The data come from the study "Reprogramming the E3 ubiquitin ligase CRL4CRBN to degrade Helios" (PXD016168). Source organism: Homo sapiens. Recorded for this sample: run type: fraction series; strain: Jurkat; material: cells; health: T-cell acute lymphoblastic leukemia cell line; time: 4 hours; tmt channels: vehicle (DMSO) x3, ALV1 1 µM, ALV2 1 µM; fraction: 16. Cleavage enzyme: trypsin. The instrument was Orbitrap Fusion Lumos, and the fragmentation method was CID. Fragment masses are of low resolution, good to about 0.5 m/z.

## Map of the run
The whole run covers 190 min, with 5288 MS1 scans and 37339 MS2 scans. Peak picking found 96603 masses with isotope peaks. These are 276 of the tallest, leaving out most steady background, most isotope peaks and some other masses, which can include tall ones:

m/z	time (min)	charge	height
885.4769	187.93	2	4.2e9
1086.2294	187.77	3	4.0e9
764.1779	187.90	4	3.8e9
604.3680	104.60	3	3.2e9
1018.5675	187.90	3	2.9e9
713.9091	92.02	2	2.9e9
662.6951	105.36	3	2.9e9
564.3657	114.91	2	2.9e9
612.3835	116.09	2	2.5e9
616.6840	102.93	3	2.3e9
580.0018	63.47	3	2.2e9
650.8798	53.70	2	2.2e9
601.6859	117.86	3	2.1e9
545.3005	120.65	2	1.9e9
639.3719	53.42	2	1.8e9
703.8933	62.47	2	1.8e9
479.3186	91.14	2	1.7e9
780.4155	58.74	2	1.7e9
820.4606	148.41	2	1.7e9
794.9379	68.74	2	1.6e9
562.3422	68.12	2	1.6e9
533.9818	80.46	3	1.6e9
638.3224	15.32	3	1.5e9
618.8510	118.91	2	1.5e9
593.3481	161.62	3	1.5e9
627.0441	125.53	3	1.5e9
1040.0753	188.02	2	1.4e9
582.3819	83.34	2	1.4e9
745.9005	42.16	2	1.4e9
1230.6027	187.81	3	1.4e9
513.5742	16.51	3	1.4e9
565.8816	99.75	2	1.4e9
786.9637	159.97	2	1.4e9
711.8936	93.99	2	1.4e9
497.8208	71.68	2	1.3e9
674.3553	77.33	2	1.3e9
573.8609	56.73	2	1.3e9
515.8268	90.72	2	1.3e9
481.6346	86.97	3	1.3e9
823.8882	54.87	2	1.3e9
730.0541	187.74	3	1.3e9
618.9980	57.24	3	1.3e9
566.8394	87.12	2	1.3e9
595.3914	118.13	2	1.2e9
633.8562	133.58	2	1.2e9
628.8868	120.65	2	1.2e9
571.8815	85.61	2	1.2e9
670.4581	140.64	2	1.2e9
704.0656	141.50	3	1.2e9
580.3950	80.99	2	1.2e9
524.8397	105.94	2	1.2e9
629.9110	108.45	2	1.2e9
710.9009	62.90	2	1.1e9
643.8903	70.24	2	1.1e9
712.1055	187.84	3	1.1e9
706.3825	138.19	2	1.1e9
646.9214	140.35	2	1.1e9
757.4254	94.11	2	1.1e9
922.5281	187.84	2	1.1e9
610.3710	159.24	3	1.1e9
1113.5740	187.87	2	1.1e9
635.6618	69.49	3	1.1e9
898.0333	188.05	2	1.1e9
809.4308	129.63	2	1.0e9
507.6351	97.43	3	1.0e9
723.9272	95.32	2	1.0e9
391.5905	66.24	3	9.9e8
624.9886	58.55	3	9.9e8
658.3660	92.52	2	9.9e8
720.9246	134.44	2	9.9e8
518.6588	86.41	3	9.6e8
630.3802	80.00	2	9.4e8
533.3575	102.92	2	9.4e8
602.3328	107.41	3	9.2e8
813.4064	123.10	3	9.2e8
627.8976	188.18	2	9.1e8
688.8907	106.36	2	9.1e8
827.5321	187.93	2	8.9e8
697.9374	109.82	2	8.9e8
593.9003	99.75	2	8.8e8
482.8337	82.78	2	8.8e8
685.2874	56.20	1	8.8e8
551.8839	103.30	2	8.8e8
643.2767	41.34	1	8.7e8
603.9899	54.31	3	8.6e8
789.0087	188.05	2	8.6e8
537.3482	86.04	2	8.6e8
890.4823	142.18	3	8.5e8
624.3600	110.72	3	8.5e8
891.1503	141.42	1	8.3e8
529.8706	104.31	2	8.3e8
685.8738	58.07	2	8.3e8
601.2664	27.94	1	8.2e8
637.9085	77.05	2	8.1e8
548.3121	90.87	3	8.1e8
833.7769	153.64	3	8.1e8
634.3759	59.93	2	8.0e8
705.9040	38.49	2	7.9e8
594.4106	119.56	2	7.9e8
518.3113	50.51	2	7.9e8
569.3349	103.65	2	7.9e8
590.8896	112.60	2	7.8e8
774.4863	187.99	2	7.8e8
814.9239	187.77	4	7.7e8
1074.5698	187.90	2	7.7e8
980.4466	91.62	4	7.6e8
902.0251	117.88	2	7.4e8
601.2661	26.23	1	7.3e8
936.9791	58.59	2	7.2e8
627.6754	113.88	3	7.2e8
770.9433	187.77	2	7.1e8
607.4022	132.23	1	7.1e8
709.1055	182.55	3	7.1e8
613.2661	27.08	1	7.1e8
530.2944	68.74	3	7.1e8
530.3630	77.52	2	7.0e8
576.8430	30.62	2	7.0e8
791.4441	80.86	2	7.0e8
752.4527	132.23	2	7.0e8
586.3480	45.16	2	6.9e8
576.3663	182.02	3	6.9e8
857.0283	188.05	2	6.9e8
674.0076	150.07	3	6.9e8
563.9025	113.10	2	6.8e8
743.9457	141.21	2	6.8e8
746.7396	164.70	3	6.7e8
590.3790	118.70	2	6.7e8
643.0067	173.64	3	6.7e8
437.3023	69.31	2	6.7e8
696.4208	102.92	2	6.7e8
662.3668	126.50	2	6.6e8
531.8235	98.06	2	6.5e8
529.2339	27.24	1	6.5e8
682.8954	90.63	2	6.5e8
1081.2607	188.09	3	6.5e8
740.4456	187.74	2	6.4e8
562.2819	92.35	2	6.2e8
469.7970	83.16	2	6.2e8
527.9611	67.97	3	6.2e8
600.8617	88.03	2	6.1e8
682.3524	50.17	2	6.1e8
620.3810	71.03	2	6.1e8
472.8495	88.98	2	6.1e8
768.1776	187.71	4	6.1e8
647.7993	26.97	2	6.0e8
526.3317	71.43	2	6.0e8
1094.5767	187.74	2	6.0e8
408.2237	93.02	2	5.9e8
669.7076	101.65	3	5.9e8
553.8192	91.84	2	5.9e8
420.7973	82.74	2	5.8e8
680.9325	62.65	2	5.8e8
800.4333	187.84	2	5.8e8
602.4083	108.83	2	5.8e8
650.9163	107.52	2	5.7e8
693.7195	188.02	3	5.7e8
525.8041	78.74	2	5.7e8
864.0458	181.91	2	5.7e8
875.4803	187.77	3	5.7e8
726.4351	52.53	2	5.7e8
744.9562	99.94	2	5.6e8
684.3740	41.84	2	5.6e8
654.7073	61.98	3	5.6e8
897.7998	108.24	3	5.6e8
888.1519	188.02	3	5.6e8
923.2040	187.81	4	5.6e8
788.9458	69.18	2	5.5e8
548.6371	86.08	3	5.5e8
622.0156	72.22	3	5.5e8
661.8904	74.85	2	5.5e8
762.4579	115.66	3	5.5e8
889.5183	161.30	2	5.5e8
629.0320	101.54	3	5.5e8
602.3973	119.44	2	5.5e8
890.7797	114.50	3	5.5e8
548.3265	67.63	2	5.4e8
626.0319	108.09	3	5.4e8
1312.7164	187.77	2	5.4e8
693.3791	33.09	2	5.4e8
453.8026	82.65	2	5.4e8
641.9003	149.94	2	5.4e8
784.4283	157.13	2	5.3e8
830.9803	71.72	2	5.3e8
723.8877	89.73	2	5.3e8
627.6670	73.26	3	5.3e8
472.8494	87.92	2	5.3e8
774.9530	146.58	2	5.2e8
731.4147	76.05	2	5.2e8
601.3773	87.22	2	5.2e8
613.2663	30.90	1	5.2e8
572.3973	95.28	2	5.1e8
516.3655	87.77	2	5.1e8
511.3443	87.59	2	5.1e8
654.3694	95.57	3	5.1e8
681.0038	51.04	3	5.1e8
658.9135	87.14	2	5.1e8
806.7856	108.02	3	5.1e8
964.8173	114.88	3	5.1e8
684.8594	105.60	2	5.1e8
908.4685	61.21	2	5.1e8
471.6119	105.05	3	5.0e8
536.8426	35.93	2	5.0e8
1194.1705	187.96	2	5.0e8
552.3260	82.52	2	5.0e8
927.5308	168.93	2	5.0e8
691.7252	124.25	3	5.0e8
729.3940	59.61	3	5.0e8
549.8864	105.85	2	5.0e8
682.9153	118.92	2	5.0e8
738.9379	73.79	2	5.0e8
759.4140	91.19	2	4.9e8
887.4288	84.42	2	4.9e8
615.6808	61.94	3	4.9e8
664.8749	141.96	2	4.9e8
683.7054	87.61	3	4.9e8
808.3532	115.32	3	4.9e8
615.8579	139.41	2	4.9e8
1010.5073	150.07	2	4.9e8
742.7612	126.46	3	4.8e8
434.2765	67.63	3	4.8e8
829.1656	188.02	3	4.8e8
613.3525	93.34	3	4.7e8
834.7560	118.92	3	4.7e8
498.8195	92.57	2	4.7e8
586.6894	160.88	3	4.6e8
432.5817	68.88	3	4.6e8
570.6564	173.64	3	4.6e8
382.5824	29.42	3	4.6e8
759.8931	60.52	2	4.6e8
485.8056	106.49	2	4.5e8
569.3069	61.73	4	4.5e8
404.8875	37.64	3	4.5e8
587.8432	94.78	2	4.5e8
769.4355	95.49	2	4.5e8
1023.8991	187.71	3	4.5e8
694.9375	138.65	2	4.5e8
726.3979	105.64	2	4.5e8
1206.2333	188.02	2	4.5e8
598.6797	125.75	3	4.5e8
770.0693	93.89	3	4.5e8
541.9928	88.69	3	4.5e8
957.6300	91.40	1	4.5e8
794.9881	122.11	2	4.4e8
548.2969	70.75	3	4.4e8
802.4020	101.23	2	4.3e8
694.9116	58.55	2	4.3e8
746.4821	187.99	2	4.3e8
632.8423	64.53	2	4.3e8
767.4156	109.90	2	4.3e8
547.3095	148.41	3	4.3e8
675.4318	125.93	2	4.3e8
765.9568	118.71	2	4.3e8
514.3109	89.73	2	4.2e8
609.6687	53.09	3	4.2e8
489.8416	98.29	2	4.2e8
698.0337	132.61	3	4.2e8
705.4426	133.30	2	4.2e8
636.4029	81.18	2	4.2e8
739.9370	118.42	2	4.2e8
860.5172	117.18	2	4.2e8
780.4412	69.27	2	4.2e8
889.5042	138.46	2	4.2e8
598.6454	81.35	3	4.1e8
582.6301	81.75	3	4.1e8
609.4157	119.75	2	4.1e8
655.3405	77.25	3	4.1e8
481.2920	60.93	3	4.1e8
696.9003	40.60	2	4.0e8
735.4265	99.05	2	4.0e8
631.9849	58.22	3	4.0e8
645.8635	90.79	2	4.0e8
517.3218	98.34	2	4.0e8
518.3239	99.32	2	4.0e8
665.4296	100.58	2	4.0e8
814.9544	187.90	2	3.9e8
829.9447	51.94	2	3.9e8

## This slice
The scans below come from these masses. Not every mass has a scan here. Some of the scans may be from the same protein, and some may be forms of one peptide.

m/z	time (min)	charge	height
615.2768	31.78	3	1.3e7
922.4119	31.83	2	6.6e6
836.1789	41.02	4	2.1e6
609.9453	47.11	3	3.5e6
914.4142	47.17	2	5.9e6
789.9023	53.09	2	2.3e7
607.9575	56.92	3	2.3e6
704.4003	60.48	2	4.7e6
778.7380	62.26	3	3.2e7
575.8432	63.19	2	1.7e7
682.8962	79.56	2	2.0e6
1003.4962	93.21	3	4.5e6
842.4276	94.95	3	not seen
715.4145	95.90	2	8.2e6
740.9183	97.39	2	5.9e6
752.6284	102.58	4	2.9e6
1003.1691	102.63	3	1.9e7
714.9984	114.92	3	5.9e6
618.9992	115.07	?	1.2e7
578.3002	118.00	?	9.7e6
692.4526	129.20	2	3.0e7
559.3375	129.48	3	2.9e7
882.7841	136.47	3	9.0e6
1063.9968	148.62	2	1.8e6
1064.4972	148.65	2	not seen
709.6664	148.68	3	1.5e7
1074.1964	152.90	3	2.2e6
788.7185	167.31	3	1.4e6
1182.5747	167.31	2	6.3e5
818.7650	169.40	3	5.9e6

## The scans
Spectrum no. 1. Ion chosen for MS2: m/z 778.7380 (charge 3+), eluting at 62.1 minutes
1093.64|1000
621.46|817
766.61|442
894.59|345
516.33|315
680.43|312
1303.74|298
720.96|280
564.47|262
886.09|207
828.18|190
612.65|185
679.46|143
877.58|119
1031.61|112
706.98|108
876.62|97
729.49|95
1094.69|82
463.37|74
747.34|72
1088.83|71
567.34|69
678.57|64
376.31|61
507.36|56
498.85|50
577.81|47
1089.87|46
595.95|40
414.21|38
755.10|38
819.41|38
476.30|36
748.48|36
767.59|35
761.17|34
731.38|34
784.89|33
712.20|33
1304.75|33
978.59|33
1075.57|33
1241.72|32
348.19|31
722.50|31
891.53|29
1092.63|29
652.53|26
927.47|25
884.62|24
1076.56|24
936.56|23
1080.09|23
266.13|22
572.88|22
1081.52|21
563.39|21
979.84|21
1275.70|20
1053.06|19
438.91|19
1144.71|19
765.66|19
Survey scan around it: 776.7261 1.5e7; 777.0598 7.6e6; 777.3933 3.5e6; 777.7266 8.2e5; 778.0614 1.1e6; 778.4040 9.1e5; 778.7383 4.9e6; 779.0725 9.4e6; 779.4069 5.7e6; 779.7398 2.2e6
Sequence: [TMT6plex]-SSYLPNSDPLHQSDTSK[TMT6plex] (0.99)
Identified fragments:
  1093.64 b8
  621.46 y9++
  766.61 y5
  894.59 y6
  516.33 y7++
  680.43 b4
  1303.74 b10
  720.96 b11++
  564.47 y3
  886.09 b14++
  828.18 y13++
  612.65 y9-H2O++
  679.46 y4
  1031.61 y7
  876.62 y6-H2O
  1094.69 b8 isotope
  463.37 y2
  567.34 b3
  595.95 b9++
  767.59 y5 isotope
  784.89 b12++
  1304.75 b10 isotope
  978.59 b7
  1075.57 b8-H2O
  1241.72 y9
  722.50 y11++
  891.53 b6
  884.62 y14++
  936.56 b15++
  572.88 y8++
  1144.71 y8

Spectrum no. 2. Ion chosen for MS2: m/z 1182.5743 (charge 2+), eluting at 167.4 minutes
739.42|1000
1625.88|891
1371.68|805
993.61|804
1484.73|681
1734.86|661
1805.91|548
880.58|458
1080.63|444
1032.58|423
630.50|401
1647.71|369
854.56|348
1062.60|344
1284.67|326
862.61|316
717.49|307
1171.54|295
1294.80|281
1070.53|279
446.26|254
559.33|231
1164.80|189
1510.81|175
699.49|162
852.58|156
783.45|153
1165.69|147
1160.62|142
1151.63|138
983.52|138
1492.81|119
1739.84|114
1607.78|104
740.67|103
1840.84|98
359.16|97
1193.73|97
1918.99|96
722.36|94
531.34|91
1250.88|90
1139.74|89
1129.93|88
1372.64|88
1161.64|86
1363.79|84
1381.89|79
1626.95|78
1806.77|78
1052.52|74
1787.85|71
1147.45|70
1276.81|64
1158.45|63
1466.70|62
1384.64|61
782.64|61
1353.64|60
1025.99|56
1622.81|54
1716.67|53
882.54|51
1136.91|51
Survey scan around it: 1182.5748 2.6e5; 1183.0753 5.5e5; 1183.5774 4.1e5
Sequence: [TMT6plex]-ESIASYLSLTSEDNTSFDR (0.99)
Identified fragments:
  739.42 y6
  1625.88 b13
  1371.68 y12
  993.61 b7
  1484.73 y13
  1734.86 y15
  1805.91 y16
  880.58 b6
  1080.63 b8
  630.50 b4
  1647.71 y14
  854.56 y7
  1062.60 b8-H2O
  1284.67 y11
  862.61 b6-H2O
  717.49 b5
  1171.54 y10
  1294.80 b10
  1070.53 y9
  446.26 b2
  559.33 b3
  1510.81 b12
  699.49 b5-H2O
  852.58 a6
  983.52 y8
  1492.81 b12-H2O
  1739.84 b14
  1607.78 b13-H2O
  1840.84 b15
  359.16 b1
  1193.73 b9
  1918.99 y17
  722.36 y6-NH3
  531.34 a3
  1372.64 y12 isotope
  1363.79 b11-H2O
  1381.89 b11
  1626.95 b13 isotope
  1806.77 y16 isotope
  1052.52 y9-H2O
  1787.85 y16-H2O
  1276.81 b10-H2O
  1466.70 y13-H2O
  1353.64 y12-H2O

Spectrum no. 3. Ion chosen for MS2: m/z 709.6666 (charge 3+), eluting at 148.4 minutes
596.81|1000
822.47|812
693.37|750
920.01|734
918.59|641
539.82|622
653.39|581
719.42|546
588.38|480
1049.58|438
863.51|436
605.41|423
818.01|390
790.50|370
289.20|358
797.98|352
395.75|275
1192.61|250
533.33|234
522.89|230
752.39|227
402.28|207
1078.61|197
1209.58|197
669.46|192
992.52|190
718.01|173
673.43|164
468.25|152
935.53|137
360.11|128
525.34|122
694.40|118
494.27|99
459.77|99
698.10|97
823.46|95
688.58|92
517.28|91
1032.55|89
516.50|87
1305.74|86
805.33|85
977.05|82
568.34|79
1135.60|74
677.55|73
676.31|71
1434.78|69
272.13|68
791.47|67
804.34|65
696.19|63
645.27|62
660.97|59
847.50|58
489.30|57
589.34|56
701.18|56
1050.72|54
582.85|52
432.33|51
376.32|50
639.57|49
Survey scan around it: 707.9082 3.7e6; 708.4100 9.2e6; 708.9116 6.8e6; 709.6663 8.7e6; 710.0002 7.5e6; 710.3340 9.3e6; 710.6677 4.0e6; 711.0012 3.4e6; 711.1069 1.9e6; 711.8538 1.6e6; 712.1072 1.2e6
Sequence: [TMT6plex]-MAGVMAQC[Carbamidomethyl]GGLEC[Carbamidomethyl]MLNR (0.99)
Identified fragments:
  596.81 b10++
  822.47 y6
  693.37 y5
  920.01 b15++
  918.59 b7
  539.82 b8++
  653.39 b11++
  719.42 b5
  588.38 b4
  1049.58 y9
  863.51 b14++
  605.41 y10++
  790.50 b6
  289.20 y2
  797.98 b13++
  395.75 b6++
  1192.61 b10
  533.33 y4
  402.28 y3
  1078.61 b8
  1209.58 y10
  669.46 y11++
  992.52 y8
  718.01 b12++
  468.25 y7++
  935.53 y7
  525.34 y9++
  694.40 y5 isotope
  823.46 y6 isotope
  1032.55 y9-NH3
  516.50 y9-H2O++
  1305.74 b11
  805.33 y6-NH3
  977.05 b16++
  568.34 b9++
  1135.60 b9
  676.31 y5-NH3
  1434.78 b12
  272.13 y2-NH3
  791.47 b6 isotope
  804.34 y6-H2O
  489.30 b3
  589.34 b4 isotope
  1050.72 y9 isotope
  432.33 b2

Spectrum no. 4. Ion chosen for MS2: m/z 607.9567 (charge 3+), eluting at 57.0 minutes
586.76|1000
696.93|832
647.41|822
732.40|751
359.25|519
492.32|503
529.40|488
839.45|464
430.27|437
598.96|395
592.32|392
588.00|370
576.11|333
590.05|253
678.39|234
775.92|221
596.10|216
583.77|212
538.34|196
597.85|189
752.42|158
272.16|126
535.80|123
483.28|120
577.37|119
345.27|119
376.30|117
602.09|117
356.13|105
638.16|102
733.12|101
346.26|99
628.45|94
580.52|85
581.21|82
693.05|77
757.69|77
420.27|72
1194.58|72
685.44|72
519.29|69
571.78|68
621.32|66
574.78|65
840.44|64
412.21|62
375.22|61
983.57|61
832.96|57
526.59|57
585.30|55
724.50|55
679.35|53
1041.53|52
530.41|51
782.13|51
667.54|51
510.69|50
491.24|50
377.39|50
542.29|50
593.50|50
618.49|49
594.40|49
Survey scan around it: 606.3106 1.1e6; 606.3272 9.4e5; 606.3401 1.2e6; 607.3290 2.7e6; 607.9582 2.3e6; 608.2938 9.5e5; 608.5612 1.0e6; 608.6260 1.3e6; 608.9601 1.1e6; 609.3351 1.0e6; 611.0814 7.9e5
Sequence: [TMT6plex]-EM[Oxidation]DMSPEEVVASPR (0.90); [TMT6plex]-EMDM[Oxidation]SPEEVVASPR (0.10)
The fragments leave the site open.
Identified fragments, taking the likeliest candidate:
  696.93 b10++
  647.41 b9++
  732.40 y13++ or b11++
  359.25 y3 or b1
  492.32 y9++
  529.40 y5
  839.45 b5
  430.27 y4
  775.92 b12++
  597.85 b8++
  752.42 b4
  272.16 y2
  535.80 y10++
  483.28 y9-H2O++
  602.09 parent-H2O+++
  628.45 y6
  1194.58 b8
  621.32 b3
  840.44 b5 isotope
  412.21 y4-H2O
  983.57 y9
  530.41 y5 isotope

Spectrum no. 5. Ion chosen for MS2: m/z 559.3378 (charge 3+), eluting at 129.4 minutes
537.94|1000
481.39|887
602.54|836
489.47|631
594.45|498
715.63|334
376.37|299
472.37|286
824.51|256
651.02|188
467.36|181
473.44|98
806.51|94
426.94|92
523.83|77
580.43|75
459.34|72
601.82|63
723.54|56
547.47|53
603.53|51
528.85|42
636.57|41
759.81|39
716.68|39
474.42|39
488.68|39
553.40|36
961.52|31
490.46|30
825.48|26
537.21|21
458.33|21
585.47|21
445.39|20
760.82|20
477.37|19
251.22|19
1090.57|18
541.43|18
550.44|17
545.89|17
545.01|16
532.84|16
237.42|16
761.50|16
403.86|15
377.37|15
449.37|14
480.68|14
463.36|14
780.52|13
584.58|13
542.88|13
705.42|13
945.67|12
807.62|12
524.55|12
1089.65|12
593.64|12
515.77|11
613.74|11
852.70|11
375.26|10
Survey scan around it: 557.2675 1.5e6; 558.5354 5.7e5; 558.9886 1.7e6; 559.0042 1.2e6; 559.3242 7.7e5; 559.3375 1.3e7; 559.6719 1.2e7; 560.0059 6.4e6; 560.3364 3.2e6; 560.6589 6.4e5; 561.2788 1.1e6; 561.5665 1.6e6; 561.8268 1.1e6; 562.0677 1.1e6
Sequence: [TMT6plex]-GMFASTHLILK[TMT6plex] (0.99)
Identified fragments:
  537.94 b8++
  481.39 b7++
  602.54 y3
  489.47 y2
  594.45 b9++
  715.63 y4
  376.37 y1
  472.37 b7-H2O++ or y2-NH3
  824.51 b6
  651.02 b10++
  806.51 b6-H2O
  426.94 y5++
  723.54 b5
  603.53 y3 isotope
  528.85 b8-H2O++
  636.57 b4
  716.68 y4 isotope
  553.40 parent-H2O+++
  961.52 b7
  490.46 y2 isotope
  825.48 b6 isotope
  377.37 y1 isotope
  807.62 b6-H2O isotope
  852.70 y5

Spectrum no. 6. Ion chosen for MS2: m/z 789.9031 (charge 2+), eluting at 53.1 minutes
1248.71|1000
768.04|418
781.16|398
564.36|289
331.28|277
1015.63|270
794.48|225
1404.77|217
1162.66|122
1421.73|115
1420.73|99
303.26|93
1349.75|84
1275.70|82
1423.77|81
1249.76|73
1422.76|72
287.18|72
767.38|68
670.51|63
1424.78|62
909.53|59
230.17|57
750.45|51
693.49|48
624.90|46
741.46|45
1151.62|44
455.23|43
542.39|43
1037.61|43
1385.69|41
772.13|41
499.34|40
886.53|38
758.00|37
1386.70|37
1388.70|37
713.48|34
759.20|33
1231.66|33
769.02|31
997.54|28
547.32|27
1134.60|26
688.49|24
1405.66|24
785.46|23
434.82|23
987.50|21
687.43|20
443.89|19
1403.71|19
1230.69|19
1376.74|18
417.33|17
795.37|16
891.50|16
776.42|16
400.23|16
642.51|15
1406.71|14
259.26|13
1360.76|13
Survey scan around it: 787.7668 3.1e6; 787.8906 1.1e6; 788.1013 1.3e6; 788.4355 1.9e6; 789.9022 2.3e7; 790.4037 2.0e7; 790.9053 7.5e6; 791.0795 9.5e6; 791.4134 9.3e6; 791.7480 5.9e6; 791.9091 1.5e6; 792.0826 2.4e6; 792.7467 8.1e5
Sequence: [TMT6plex]-TPNQDTEFLER (0.99)
Identified fragments:
  1248.71 y10
  781.16 parent-H2O++
  564.36 y4
  331.28 b1
  1015.63 b7
  794.48 y6
  1404.77 b10
  1162.66 b8
  303.26 a1
  1275.70 b9
  1249.76 y10 isotope
  287.18 y2-NH3
  767.38 b5-H2O
  670.51 b4
  909.53 y7
  693.49 y5
  624.90 y10++
  1151.62 y9
  455.23 y7++
  542.39 b3
  1037.61 y8
  886.53 b6
  1231.66 y10-NH3
  997.54 b7-H2O
  547.32 y4-NH3
  1405.66 b10 isotope
  785.46 b5
  987.50 a7
  1230.69 y10-H2O
  417.33 y3
  795.37 y6 isotope
  891.50 y7-H2O

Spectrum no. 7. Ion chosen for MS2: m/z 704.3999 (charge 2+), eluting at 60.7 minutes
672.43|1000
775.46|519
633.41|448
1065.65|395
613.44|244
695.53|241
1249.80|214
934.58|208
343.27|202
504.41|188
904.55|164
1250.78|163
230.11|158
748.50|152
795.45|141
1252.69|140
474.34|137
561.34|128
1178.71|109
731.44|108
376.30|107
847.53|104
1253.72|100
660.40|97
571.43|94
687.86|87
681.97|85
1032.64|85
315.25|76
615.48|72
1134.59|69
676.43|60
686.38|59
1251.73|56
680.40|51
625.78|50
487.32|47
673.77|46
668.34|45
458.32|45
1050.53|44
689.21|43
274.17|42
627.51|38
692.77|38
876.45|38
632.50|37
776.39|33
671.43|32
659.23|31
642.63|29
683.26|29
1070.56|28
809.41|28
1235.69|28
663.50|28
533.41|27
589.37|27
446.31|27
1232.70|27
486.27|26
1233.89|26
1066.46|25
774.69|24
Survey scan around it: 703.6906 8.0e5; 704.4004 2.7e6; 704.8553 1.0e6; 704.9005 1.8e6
Sequence: [TMT6plex]-IMSVDEQK[TMT6plex] (0.99)
Identified fragments:
  775.46 b5
  633.41 y3
  1065.65 y7
  695.53 parent-H2O++
  934.58 y6
  343.27 b1
  504.41 y2
  904.55 b6
  748.50 y4
  474.34 b2
  561.34 b3
  731.44 y4-NH3
  376.30 y1
  847.53 y5
  660.40 b4
  1032.64 b7
  315.25 a1
  615.48 y3-H2O
  487.32 y2-NH3
  632.50 a4
  776.39 b5 isotope
  446.31 a2
  486.27 y2-H2O
  1066.46 y7 isotope

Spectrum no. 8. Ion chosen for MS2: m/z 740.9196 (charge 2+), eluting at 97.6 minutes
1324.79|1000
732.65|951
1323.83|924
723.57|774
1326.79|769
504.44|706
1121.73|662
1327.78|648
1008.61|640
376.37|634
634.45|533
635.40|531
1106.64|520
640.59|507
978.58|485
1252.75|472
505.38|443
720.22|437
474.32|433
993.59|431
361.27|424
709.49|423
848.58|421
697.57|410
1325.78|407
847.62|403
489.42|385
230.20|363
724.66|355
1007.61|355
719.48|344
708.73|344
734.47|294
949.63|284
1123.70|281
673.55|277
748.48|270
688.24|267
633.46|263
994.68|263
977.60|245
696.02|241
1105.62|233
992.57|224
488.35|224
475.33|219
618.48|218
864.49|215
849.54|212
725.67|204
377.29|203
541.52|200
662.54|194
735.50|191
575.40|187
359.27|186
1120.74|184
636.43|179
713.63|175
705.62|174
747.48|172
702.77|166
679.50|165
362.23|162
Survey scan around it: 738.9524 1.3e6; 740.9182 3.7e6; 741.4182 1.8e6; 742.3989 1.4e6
Sequence: [TMT6plex]-EEFVEEIK[TMT6plex] (0.90)
Identified fragments:
  376.37 y1
  993.59 y6
  489.42 y2
  734.47 b4
  994.68 y6 isotope
  1105.62 b7
  992.57 b6
  488.35 b2
  618.48 y3
  377.29 y1 isotope
  359.27 b1
  747.48 y4

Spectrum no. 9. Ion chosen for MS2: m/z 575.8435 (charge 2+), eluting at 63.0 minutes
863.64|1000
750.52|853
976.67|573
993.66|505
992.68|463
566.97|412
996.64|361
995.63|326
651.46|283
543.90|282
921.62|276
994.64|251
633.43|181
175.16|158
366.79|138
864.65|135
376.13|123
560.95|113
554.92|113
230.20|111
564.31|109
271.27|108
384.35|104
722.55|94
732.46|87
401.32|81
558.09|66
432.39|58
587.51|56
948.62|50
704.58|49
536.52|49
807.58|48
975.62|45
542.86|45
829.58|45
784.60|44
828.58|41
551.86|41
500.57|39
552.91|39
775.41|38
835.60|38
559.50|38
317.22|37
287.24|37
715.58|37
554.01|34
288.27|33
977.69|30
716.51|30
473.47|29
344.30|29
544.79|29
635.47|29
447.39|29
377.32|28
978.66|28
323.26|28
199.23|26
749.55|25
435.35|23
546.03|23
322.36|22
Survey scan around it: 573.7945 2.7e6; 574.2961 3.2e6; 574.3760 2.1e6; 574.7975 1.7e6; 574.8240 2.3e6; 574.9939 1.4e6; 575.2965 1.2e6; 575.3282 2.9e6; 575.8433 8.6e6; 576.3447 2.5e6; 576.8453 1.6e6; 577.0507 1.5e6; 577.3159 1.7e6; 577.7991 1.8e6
Sequence: [TMT6plex]-GGGYSVLIR (0.99)
Identified fragments:
  863.64 b7
  750.52 y6
  976.67 b8
  566.97 parent-H2O++
  651.46 b5
  633.43 b5-H2O
  175.16 y1
  366.79 y6-H2O++
  376.13 y6++
  564.31 b4
  271.27 y2-NH3
  384.35 y3-NH3 or b3-NH3
  722.55 a6
  732.46 b6-H2O
  401.32 b3 or y3
  587.51 y5
  807.58 y7
  500.57 y4
  835.60 a7
  287.24 b1
  288.27 y2
  977.69 b8 isotope
  344.30 b2

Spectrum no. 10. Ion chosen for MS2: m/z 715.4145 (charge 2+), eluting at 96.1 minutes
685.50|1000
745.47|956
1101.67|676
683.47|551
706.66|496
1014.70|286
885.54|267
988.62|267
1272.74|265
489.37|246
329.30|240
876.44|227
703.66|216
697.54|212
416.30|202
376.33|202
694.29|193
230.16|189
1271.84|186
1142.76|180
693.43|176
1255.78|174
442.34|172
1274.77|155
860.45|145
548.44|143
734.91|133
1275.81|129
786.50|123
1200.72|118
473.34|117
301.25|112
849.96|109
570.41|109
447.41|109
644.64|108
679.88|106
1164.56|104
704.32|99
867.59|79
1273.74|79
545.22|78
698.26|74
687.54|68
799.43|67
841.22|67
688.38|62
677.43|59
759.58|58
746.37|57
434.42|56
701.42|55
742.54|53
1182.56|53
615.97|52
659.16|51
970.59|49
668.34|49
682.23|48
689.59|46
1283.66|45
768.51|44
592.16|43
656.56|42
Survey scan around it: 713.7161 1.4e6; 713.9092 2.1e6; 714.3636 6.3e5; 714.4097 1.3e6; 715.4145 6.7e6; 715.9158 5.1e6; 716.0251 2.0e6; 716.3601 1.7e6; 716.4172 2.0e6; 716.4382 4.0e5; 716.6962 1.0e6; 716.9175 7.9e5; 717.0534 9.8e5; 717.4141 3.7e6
Sequence: [TMT6plex]-VLQDTVEQLR (0.99)
Identified fragments:
  685.50 b4
  745.47 y6
  1101.67 y9
  706.66 parent-H2O++
  1014.70 b7
  885.54 b6
  988.62 y8
  329.30 b1
  416.30 y3
  1142.76 b8
  1255.78 b9
  442.34 b2
  860.45 y7
  786.50 b5
  301.25 a1
  570.41 b3
  867.59 b6-H2O
  545.22 y4
  746.37 y6 isotope
  970.59 y8-H2O
  668.34 b4-NH3
  768.51 b5-H2O

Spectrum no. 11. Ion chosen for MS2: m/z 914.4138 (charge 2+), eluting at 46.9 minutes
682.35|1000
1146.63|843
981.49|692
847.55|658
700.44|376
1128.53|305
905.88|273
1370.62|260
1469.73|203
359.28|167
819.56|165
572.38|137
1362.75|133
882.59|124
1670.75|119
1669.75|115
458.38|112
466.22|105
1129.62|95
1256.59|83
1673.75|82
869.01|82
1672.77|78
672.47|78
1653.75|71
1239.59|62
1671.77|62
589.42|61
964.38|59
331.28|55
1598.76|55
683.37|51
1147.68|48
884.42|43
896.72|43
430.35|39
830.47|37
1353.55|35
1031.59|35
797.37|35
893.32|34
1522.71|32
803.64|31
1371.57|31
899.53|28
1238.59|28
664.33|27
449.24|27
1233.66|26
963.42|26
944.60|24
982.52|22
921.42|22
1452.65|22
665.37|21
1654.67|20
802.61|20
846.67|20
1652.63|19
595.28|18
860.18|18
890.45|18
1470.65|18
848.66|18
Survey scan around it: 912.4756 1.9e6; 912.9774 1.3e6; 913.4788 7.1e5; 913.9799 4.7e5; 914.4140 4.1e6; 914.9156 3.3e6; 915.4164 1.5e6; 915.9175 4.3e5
Sequence: [TMT6plex]-EVNQFPSDSEC[Carbamidomethyl]MR (0.99)
Identified fragments:
  682.35 y5
  1146.63 b8
  981.49 y8
  847.55 b5
  700.44 b4
  1128.53 y9
  1370.62 y11
  1469.73 y12
  359.28 b1
  819.56 a5
  572.38 b3
  1362.75 b10
  458.38 b2
  466.22 y3
  1256.59 y10
  672.47 a4
  1653.75 b12
  1239.59 y10-NH3
  964.38 y8-NH3
  331.28 a1
  1147.68 b8 isotope
  884.42 y7
  430.35 a2
  830.47 b5-NH3
  1353.55 y11-NH3
  1031.59 b7
  797.37 y6
  1522.71 b11
  1371.57 y11 isotope
  1238.59 y10-H2O
  664.33 y5-H2O
  449.24 y3-NH3
  1233.66 b9
  963.42 y8-H2O
  944.60 b6
  982.52 y8 isotope
  1452.65 y12-NH3
  1654.67 b12 isotope
  595.28 y4
  1470.65 y12 isotope
  848.66 b5 isotope

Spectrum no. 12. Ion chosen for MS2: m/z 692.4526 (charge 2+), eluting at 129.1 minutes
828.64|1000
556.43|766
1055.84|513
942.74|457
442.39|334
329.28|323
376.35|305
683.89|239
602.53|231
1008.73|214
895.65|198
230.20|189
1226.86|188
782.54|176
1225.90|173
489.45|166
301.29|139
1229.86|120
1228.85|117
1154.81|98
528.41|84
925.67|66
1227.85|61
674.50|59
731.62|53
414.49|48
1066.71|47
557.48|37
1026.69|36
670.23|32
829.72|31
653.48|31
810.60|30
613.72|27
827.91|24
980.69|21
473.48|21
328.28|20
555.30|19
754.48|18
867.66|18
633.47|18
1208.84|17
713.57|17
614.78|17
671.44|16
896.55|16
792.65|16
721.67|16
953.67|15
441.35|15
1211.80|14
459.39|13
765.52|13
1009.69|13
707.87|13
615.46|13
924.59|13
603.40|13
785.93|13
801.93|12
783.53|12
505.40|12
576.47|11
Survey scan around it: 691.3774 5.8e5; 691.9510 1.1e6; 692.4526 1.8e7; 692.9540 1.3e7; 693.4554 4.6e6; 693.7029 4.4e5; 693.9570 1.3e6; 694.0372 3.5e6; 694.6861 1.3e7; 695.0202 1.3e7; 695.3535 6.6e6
Sequence: [TMT6plex]-VLNPELIK[TMT6plex] (0.99)
Identified fragments:
  828.64 y5
  556.43 b3
  1055.84 y7
  942.74 y6
  442.39 b2
  329.28 b1
  376.35 y1
  602.53 y3
  1008.73 b7
  895.65 b6
  782.54 b5
  489.45 y2
  301.29 a1
  528.41 a3
  925.67 y6-NH3
  731.62 y4
  414.49 a2
  557.48 b3 isotope
  829.72 y5 isotope
  653.48 b4
  810.60 y5-H2O
  980.69 a7
  896.55 b6 isotope
  1009.69 b7 isotope
  603.40 y3 isotope
  783.53 b5 isotope

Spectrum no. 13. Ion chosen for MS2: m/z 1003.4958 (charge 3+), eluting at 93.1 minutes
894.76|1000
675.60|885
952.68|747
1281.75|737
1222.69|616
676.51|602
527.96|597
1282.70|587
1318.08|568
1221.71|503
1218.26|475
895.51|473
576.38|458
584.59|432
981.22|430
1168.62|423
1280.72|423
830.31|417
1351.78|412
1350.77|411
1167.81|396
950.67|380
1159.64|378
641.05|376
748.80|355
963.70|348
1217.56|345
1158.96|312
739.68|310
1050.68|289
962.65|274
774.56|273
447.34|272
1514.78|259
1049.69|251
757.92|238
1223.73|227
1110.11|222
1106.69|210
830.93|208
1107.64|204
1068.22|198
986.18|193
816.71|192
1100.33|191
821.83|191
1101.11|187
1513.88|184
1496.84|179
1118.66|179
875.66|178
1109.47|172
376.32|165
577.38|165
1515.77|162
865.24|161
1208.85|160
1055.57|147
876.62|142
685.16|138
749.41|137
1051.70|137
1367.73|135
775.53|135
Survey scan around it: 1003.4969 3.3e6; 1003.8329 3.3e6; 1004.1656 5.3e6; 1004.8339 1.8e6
Sequence: [TMT6plex]-HEQADEDLLSQYEN[Deamidated]GSSTVVEAK[TMT6plex] (0.80)
Identified fragments:
  894.76 b13++
  675.60 y4
  1281.75 b21++
  527.96 b7++
  1221.71 y10
  576.38 y3
  584.59 b8++
  1280.72 b9
  830.31 b12++
  1351.78 y11 isotope
  1350.77 y11
  1167.81 b19++
  641.05 b9++
  748.80 b11++
  1217.56 b20++
  962.65 y7
  774.56 y5
  447.34 y2
  1049.69 y8
  1106.69 y9
  1100.33 y18++
  821.83 y13++
  1513.88 y12
  1496.84 y12-NH3
  875.66 y6
  376.32 y1
  577.38 y3 isotope
  865.24 y14++
  1367.73 b10
  775.53 y5 isotope

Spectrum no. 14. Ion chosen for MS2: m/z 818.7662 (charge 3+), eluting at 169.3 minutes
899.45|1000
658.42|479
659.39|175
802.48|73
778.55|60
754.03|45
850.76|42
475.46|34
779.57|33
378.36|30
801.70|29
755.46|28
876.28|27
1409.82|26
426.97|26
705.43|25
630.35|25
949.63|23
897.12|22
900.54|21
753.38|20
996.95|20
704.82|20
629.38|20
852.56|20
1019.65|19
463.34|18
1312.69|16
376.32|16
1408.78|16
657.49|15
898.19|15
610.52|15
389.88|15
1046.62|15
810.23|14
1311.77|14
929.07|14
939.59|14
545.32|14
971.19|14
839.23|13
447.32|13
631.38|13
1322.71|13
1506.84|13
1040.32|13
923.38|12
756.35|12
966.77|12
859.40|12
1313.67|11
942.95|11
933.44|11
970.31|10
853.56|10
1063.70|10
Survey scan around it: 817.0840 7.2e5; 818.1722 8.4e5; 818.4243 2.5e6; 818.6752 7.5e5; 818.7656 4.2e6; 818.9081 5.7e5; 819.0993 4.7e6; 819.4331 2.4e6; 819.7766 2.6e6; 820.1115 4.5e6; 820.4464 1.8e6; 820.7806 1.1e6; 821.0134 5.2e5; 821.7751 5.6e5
Sequence: [TMT6plex]-DEALPPPPPPEFC[Carbamidomethyl]PAFSK[TMT6plex] (0.99)
Identified fragments:
  899.45 y14++
  658.42 b4
  659.39 b4 isotope
  778.55 y5
  850.76 y13++
  475.46 b7++
  779.57 y5 isotope
  378.36 b5++
  755.46 b5
  426.97 b6++
  630.35 a4
  949.63 b7
  753.38 y11++
  1408.78 y10
  1311.77 y9
  756.35 b5 isotope

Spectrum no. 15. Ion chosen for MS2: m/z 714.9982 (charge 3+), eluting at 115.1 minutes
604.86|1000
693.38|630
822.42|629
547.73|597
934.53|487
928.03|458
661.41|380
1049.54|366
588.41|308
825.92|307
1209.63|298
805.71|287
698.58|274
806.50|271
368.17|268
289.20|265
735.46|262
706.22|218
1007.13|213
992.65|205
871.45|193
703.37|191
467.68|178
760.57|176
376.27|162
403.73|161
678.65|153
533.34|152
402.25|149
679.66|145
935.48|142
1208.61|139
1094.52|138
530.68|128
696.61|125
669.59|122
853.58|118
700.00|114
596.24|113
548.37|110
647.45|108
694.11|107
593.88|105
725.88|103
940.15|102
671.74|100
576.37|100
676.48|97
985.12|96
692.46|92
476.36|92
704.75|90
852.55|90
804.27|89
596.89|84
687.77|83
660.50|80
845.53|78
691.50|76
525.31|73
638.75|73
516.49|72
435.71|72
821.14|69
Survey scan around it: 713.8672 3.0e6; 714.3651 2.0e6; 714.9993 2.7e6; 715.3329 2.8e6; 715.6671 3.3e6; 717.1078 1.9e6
Against scan 3, the neutral mass is about 15.99 Da heavier. Recurring here: that scan's y5, y6, y7, y8, y9, y9++, y10 and y11++. Moved by the same mass, divided by the ion's charge: scan 3's b5 to 735.46, b7 to 934.53, b8 to 1094.52, b8++ to 547.73, b9++ to 576.37.
Sequence: [TMT6plex]-MAGVM[Oxidation]AQC[Carbamidomethyl]GGLEC[Carbamidomethyl]MLNR (0.90); [TMT6plex]-M[Oxidation]AGVMAQC[Carbamidomethyl]GGLEC[Carbamidomethyl]MLNR (0.05)
The fragments leave the site open.
Identified fragments, taking the likeliest candidate:
  604.86 b10++
  693.38 y5
  822.42 y6
  547.73 b8++
  934.53 b7
  928.03 b15++
  661.41 b11++
  1049.54 y9
  588.41 b4
  1209.63 y10
  289.20 y2
  735.46 b5
  992.65 y8
  871.45 b14++
  533.34 y4
  402.25 y3
  935.48 y7
  1208.61 b10
  1094.52 b8
  669.59 y11++
  725.88 b12++
  576.37 b9++
  985.12 b16++
  704.75 y12++
  525.31 y9++
  516.49 y9-H2O++

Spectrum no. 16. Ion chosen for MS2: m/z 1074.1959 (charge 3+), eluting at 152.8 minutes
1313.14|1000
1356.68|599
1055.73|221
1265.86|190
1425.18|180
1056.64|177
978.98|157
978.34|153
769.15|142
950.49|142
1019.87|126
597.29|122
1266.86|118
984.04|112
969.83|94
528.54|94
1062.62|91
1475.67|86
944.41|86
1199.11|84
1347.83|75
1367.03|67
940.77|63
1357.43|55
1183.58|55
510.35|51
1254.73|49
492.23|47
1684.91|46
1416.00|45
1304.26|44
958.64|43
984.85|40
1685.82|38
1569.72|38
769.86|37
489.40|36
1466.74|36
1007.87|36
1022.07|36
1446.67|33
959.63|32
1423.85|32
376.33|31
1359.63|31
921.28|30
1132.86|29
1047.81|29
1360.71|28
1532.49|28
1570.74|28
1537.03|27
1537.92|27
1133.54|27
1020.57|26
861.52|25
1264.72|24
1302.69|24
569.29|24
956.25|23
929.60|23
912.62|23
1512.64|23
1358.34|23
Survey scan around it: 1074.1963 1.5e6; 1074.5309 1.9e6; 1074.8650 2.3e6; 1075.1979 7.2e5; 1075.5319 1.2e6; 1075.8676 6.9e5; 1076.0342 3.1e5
Sequence: [Acetyl]-SAATHSPMMQVASGNGDRDPLPPGWEIK[TMT6plex] (0.99)
Identified fragments:
  1313.14 y22++
  1356.68 y23++
  1055.73 y7
  1265.86 y9
  1425.18 y24++
  1056.64 y7 isotope
  769.15 y11++
  950.49 y24+++
  1019.87 y17++
  597.29 b6
  1266.86 y9 isotope
  984.04 y16++ or y25+++
  969.83 b19-H2O++ or b19-NH3++
  528.54 y7++
  1475.67 y25++
  944.41 y24-H2O+++
  1199.11 y20++
  1183.58 b11
  510.35 b5
  1254.73 b12
  492.23 b5-H2O
  1684.91 b17
  958.64 y6
  1685.82 b17 isotope
  1569.72 b16
  489.40 y2
  959.63 y6 isotope
  376.33 y1
  1570.74 b16 isotope
  1537.03 y11
  1537.92 y11 isotope
  861.52 y5
  1512.64 b15

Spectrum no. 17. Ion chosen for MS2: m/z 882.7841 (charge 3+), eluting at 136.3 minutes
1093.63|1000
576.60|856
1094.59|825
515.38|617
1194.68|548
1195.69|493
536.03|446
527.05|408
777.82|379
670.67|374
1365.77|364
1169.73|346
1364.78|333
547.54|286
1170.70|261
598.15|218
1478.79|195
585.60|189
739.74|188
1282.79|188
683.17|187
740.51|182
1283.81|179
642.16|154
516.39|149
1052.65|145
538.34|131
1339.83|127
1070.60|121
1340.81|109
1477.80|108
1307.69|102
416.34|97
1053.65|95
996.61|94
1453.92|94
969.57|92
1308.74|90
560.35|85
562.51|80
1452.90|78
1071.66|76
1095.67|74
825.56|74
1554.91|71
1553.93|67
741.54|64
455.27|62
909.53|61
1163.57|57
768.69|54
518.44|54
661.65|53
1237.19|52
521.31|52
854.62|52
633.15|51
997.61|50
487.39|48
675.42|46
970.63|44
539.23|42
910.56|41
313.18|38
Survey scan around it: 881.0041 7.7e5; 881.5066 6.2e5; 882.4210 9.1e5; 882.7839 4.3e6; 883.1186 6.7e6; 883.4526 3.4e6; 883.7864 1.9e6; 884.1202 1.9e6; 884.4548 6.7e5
Sequence: [TMT6plex]-GEVPQNDTVIGITPSSFDTHFR (0.99)
Identified fragments:
  1093.63 y9
  1094.59 y9 isotope
  515.38 b3
  1194.68 y10
  1195.69 y10 isotope
  536.03 b8++
  777.82 b13++
  670.67 b11++
  1169.73 b9
  1364.78 y12
  547.54 y9++
  1170.70 b9 isotope
  598.15 y10++
  585.60 b9++
  739.74 y13++
  1282.79 b10
  683.17 y12++
  1283.81 b10 isotope
  642.16 b10++
  516.39 b3 isotope
  1052.65 b8-H2O
  1339.83 b11
  1070.60 b8
  1340.81 b11 isotope
  1477.80 y13
  1307.69 y11
  416.34 b2
  996.61 y8
  969.57 b7
  1308.74 y11 isotope
  560.35 y4
  1452.90 b12
  1071.66 b8 isotope
  1554.91 b13 isotope
  1553.93 b13
  455.27 y7++
  909.53 y7
  768.69 b13-H2O++
  661.65 b11-H2O++
  854.62 b6
  997.61 y8 isotope
  487.39 a3
  675.42 y5
  970.63 b7 isotope
  910.56 y7 isotope

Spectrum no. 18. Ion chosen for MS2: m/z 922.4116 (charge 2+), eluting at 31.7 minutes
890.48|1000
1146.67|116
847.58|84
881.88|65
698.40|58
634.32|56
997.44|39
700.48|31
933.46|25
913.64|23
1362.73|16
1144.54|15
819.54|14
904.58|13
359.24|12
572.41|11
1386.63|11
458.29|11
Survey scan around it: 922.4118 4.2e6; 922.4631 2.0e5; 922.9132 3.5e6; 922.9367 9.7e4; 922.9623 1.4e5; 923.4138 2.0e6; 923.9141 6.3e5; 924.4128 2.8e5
Relative to scan 11, this peptide measures about 16.00 Da heavier. The peaks in common include scan 11's b1, b2, b3, b4, b5, b8 and b10. Moved by the same mass: scan 11's y5 to 698.40, y8 to 997.44, y9 to 1144.54, y11 to 1386.63.
Sequence: [TMT6plex]-EVNQFPSDSEC[Carbamidomethyl]M[Oxidation]R (0.99)
Identified fragments:
  1146.67 b8
  847.58 b5
  698.40 y5
  997.44 y8
  700.48 b4
  913.64 parent-H2O++
  1362.73 b10
  1144.54 y9
  819.54 a5
  359.24 b1
  572.41 b3
  1386.63 y11
  458.29 b2

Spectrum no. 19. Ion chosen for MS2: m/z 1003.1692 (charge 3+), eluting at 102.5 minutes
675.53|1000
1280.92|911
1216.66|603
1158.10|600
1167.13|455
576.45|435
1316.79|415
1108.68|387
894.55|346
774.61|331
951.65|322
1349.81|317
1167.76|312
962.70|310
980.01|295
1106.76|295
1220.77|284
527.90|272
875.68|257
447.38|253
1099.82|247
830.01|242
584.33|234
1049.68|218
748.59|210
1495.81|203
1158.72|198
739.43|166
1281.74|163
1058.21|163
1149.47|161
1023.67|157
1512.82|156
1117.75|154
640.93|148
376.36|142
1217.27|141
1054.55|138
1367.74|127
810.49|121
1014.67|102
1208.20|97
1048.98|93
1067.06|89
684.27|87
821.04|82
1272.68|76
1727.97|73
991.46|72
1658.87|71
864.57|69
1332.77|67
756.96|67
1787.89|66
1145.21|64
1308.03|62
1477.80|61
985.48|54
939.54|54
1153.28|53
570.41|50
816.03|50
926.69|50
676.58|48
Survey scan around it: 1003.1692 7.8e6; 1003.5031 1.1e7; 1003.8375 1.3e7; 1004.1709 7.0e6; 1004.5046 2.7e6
Sequence: [TMT6plex]-HEQADEDLLSQYENGSSTVVEAK[TMT6plex] (0.99)
Identified fragments:
  675.53 y4
  1280.92 b21++ or b9
  1216.66 b20++
  1158.10 b19-H2O++
  1167.13 b19++
  576.45 y3
  1316.79 b22++
  1108.68 b18-H2O++
  894.55 b13++
  774.61 y5
  951.65 b14++
  1349.81 y11
  962.70 y7
  980.01 b15++
  1106.76 y9
  1220.77 y10
  527.90 b7++
  875.68 y6
  447.38 y2
  1099.82 y18++
  830.01 b12++
  584.33 b8++
  1049.68 y8
  748.59 b11++
  1495.81 b11
  739.43 b11-H2O++
  1058.21 b17-H2O++
  1023.67 b16++
  1512.82 y12
  1117.75 b18++
  640.93 b9++
  376.36 y1
  1054.55 b7
  1367.74 b10
  810.49 b5
  1014.67 b16-H2O++
  1067.06 b17++
  821.04 y13++ or b12-H2O++
  1727.97 y14
  1658.87 b12
  864.57 y14++
  1332.77 y11-NH3
  756.96 y12++
  1787.89 b13
  1477.80 b11-H2O
  939.54 b6
  676.58 y4 isotope

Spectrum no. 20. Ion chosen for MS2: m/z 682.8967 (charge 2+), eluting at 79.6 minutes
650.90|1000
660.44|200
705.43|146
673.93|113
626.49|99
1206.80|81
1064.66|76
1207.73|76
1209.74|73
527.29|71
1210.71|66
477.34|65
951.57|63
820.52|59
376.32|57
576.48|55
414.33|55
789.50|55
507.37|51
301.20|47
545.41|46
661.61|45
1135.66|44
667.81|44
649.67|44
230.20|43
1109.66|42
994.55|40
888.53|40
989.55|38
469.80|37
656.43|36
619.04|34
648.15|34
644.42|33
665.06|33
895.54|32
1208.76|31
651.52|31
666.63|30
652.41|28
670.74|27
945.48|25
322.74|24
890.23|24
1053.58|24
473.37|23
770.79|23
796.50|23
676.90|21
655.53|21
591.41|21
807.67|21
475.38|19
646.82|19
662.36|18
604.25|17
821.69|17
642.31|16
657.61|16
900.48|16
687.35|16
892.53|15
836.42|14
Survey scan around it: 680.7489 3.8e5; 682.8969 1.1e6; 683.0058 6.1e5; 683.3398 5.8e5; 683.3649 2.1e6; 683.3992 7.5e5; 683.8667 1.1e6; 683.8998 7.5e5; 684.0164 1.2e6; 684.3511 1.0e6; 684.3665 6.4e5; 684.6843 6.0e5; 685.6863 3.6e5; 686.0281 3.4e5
Sequence: [TMT6plex]-ALMDEVTK[TMT6plex] (0.99)
Identified fragments:
  660.44 b4
  705.43 y4
  673.93 parent-H2O++
  1064.66 y7
  527.29 b3-H2O
  477.34 y2
  951.57 y6
  820.52 y5
  376.32 y1
  576.48 y3
  414.33 b2
  789.50 b5
  301.20 b1
  545.41 b3
  661.61 b4 isotope
  888.53 b6
  989.55 b7
  821.69 y5 isotope

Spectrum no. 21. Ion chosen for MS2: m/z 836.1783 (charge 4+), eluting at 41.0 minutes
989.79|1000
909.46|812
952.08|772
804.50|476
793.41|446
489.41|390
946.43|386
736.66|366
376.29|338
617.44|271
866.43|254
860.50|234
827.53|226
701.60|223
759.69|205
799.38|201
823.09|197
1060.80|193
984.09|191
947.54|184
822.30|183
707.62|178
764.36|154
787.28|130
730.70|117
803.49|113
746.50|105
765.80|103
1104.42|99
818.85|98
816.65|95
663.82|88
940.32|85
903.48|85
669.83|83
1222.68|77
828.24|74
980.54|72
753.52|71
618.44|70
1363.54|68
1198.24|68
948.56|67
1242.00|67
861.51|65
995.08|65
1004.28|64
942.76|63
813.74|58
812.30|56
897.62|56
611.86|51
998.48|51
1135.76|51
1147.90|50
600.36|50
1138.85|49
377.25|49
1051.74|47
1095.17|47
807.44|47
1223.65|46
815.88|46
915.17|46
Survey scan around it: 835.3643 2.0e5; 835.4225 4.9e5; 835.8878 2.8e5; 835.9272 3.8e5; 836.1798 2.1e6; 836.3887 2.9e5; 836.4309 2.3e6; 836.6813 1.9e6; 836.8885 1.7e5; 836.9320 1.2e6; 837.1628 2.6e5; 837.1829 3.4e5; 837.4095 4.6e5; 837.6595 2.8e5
Sequence: [TMT6plex]-SK[TMT6plex]NEDRGEEEAESSISSTSNEQLK[TMT6plex] (0.99)
Identified fragments:
  989.79 b23+++
  909.46 b21+++
  952.08 b22+++ or b13-NH3++
  489.41 y2
  736.66 b16+++
  376.29 y1
  617.44 y3
  866.43 b20+++
  860.50 y5
  799.38 b18+++
  1060.80 b15++
  947.54 y6
  707.62 b15+++
  746.50 y4
  1104.42 b16++
  669.83 b14+++
  1222.68 y9
  618.44 y3 isotope
  1198.24 b18++
  948.56 y6 isotope
  861.51 y5 isotope
  995.08 b14-H2O++
  1004.28 b14++
  1135.76 y8
  600.36 y3-NH3
  377.25 y1 isotope
  1095.17 b16-H2O++
  1223.65 y9 isotope

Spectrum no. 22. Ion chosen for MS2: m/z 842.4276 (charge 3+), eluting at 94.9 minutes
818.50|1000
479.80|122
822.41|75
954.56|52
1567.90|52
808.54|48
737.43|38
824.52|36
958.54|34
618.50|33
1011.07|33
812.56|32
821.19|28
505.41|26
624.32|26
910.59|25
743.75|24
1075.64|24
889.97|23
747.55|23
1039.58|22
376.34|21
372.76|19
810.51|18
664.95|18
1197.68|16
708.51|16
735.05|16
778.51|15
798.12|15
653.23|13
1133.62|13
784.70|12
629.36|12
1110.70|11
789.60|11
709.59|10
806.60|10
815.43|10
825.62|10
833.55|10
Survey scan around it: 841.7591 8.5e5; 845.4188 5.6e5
Sequence: [TMT6plex]-RNEDVDPMAASAEYELEK[TMT6plex] (0.99)
Identified fragments:
  479.80 b6++
  954.56 b15++
  1567.90 y12
  808.54 b13++
  958.54 b6
  618.50 y3
  1011.07 b16++
  505.41 y2
  910.59 y5
  1075.64 b17++
  889.97 b14++
  747.55 y4
  1039.58 y6
  376.34 y1
  1197.68 y8
  1110.70 y7

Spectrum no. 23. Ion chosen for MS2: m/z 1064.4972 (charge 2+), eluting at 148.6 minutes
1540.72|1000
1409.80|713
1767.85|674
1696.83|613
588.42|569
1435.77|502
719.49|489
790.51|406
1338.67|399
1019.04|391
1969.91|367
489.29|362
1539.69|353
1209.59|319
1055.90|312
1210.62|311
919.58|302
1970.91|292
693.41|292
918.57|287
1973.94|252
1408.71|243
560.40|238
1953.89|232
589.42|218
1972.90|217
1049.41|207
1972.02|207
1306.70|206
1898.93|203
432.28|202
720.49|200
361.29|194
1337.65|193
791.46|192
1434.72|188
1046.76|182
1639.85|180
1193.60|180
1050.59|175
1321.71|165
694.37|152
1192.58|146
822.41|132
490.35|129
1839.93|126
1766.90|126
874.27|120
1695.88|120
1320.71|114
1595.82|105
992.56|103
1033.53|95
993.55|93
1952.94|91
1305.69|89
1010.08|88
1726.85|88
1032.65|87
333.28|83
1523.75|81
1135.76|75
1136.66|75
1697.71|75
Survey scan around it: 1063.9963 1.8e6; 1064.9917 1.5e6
Sequence: [TMT6plex]-MAGVMAQC[Carbamidomethyl]GGLEC[Carbamidomethyl]MLNR via the M+1 peak (0.50); [TMT6plex]-MAGVMAQ[Deamidated]C[Carbamidomethyl]GGLEC[Carbamidomethyl]MLNR (0.45)
Either deamidation, or the instrument picked a heavier isotope.
Identified fragments, taking the likeliest candidate:
  588.42 b4
  719.49 b5
  790.51 b6
  489.29 b3
  1539.69 y13
  1209.59 y10
  1055.90 parent-NH3++
  693.41 y5
  918.57 b7
  1408.71 y12
  560.40 a4
  589.42 b4 isotope
  432.28 b2
  720.49 b5 isotope
  361.29 b1
  1337.65 y11
  791.46 b6 isotope
  1434.72 b12
  694.37 y5 isotope
  1192.58 b10 or y10-NH3
  822.41 y6
  490.35 b3 isotope
  1766.90 y16
  1695.88 y15
  1320.71 y11-NH3
  992.56 y8
  1952.94 b16
  1305.69 b11
  333.28 a1
  1135.76 b9

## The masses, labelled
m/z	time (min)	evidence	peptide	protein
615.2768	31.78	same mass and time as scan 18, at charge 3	[TMT6plex]-EVNQFPSDSEC[Carbamidomethyl]M[Oxidation]R	ANKRD17
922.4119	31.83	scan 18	[TMT6plex]-EVNQFPSDSEC[Carbamidomethyl]M[Oxidation]R	ANKRD17
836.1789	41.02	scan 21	[TMT6plex]-SK[TMT6plex]NEDRGEEEAESSISSTSNEQLK[TMT6plex]	ZMYND11
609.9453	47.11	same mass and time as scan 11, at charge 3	[TMT6plex]-EVNQFPSDSEC[Carbamidomethyl]MR	ANKRD17
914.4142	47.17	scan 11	[TMT6plex]-EVNQFPSDSEC[Carbamidomethyl]MR	ANKRD17
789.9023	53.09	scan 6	[TMT6plex]-TPNQDTEFLER	PNMA2
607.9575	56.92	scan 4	[TMT6plex]-EM[Oxidation]DMSPEEVVASPR (site uncertain)	TRIM32
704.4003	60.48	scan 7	[TMT6plex]-IMSVDEQK[TMT6plex]	PNMA2
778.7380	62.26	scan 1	[TMT6plex]-SSYLPNSDPLHQSDTSK[TMT6plex]	ANKRD17
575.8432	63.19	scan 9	[TMT6plex]-GGGYSVLIR	TRIM32
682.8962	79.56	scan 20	[TMT6plex]-ALMDEVTK[TMT6plex]	MARS1
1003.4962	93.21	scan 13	[TMT6plex]-HEQADEDLLSQYEN[Deamidated]GSSTVVEAK[TMT6plex] (uncertain)	TOPBP1, if the peptide is right
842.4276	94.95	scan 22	[TMT6plex]-RNEDVDPMAASAEYELEK[TMT6plex]	PPP1R9B
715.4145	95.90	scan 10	[TMT6plex]-VLQDTVEQLR	MARS1
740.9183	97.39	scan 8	[TMT6plex]-EEFVEEIK[TMT6plex]	ZMYND11
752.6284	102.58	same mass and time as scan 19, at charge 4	[TMT6plex]-HEQADEDLLSQYENGSSTVVEAK[TMT6plex]	TOPBP1
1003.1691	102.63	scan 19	[TMT6plex]-HEQADEDLLSQYENGSSTVVEAK[TMT6plex]	TOPBP1
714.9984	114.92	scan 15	[TMT6plex]-MAGVM[Oxidation]AQC[Carbamidomethyl]GGLEC[Carbamidomethyl]MLNR (site uncertain)	UBR4
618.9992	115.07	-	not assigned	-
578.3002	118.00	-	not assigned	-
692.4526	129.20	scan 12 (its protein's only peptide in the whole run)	[TMT6plex]-VLNPELIK[TMT6plex]	MYB (or a close relative) (rests on one peptide)
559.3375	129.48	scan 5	[TMT6plex]-GMFASTHLILK[TMT6plex]	TOPBP1
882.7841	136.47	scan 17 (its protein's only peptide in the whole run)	[TMT6plex]-GEVPQNDTVIGITPSSFDTHFR	RRN3 (rests on one peptide)
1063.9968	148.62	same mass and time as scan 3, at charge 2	[TMT6plex]-MAGVMAQC[Carbamidomethyl]GGLEC[Carbamidomethyl]MLNR	UBR4
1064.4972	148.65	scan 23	[TMT6plex]-MAGVMAQC[Carbamidomethyl]GGLEC[Carbamidomethyl]MLNR via the M+1 peak (uncertain)	UBR4
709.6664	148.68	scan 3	[TMT6plex]-MAGVMAQC[Carbamidomethyl]GGLEC[Carbamidomethyl]MLNR	UBR4
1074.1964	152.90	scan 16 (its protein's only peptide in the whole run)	[Acetyl]-SAATHSPMMQVASGNGDRDPLPPGWEIK[TMT6plex]	BAG3 (rests on one peptide)
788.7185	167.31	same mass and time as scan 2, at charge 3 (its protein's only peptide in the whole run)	[TMT6plex]-ESIASYLSLTSEDNTSFDR	SLA (rests on one peptide)
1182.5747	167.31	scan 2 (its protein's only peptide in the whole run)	[TMT6plex]-ESIASYLSLTSEDNTSFDR	SLA (rests on one peptide)
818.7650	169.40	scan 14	[TMT6plex]-DEALPPPPPPEFC[Carbamidomethyl]PAFSK[TMT6plex]	UBR1

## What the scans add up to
- Scans 1, 11 and 18: 2 peptides of Ankyrin repeat domain-containing protein 17 (ANKRD17, O75179). These scans cover residues 1408-1420 and 2288-2304 of its 2603 residues.
- Scans 4 and 9: 2 peptides of E3 ubiquitin-protein ligase TRIM32 (TRIM32, Q13049). These scans cover residues 324-337 and 605-613 of its 653 residues.
- Scans 5 and 19: 2 peptides of DNA topoisomerase 2-binding protein 1 (TOPBP1, Q92547). These scans cover residues 483-505 and 688-698 of its 1522 residues. Scan 13 may belong here too.
- Scans 6 and 7: 2 peptides of Paraneoplastic antigen Ma2 (PNMA2, Q9UL42). These scans cover residues 12-19 and 95-105 of its 364 residues.
- Scans 8 and 21: 2 peptides of Zinc finger MYND domain-containing protein 11 (ZMYND11, Q15326). These scans cover residues 365-388 and 537-544 of its 602 residues.
- Scans 10 and 20: 2 peptides of Methionine--tRNA ligase, cytoplasmic (MARS1, P56192). These scans cover residues 379-388 and 844-851 of its 900 residues.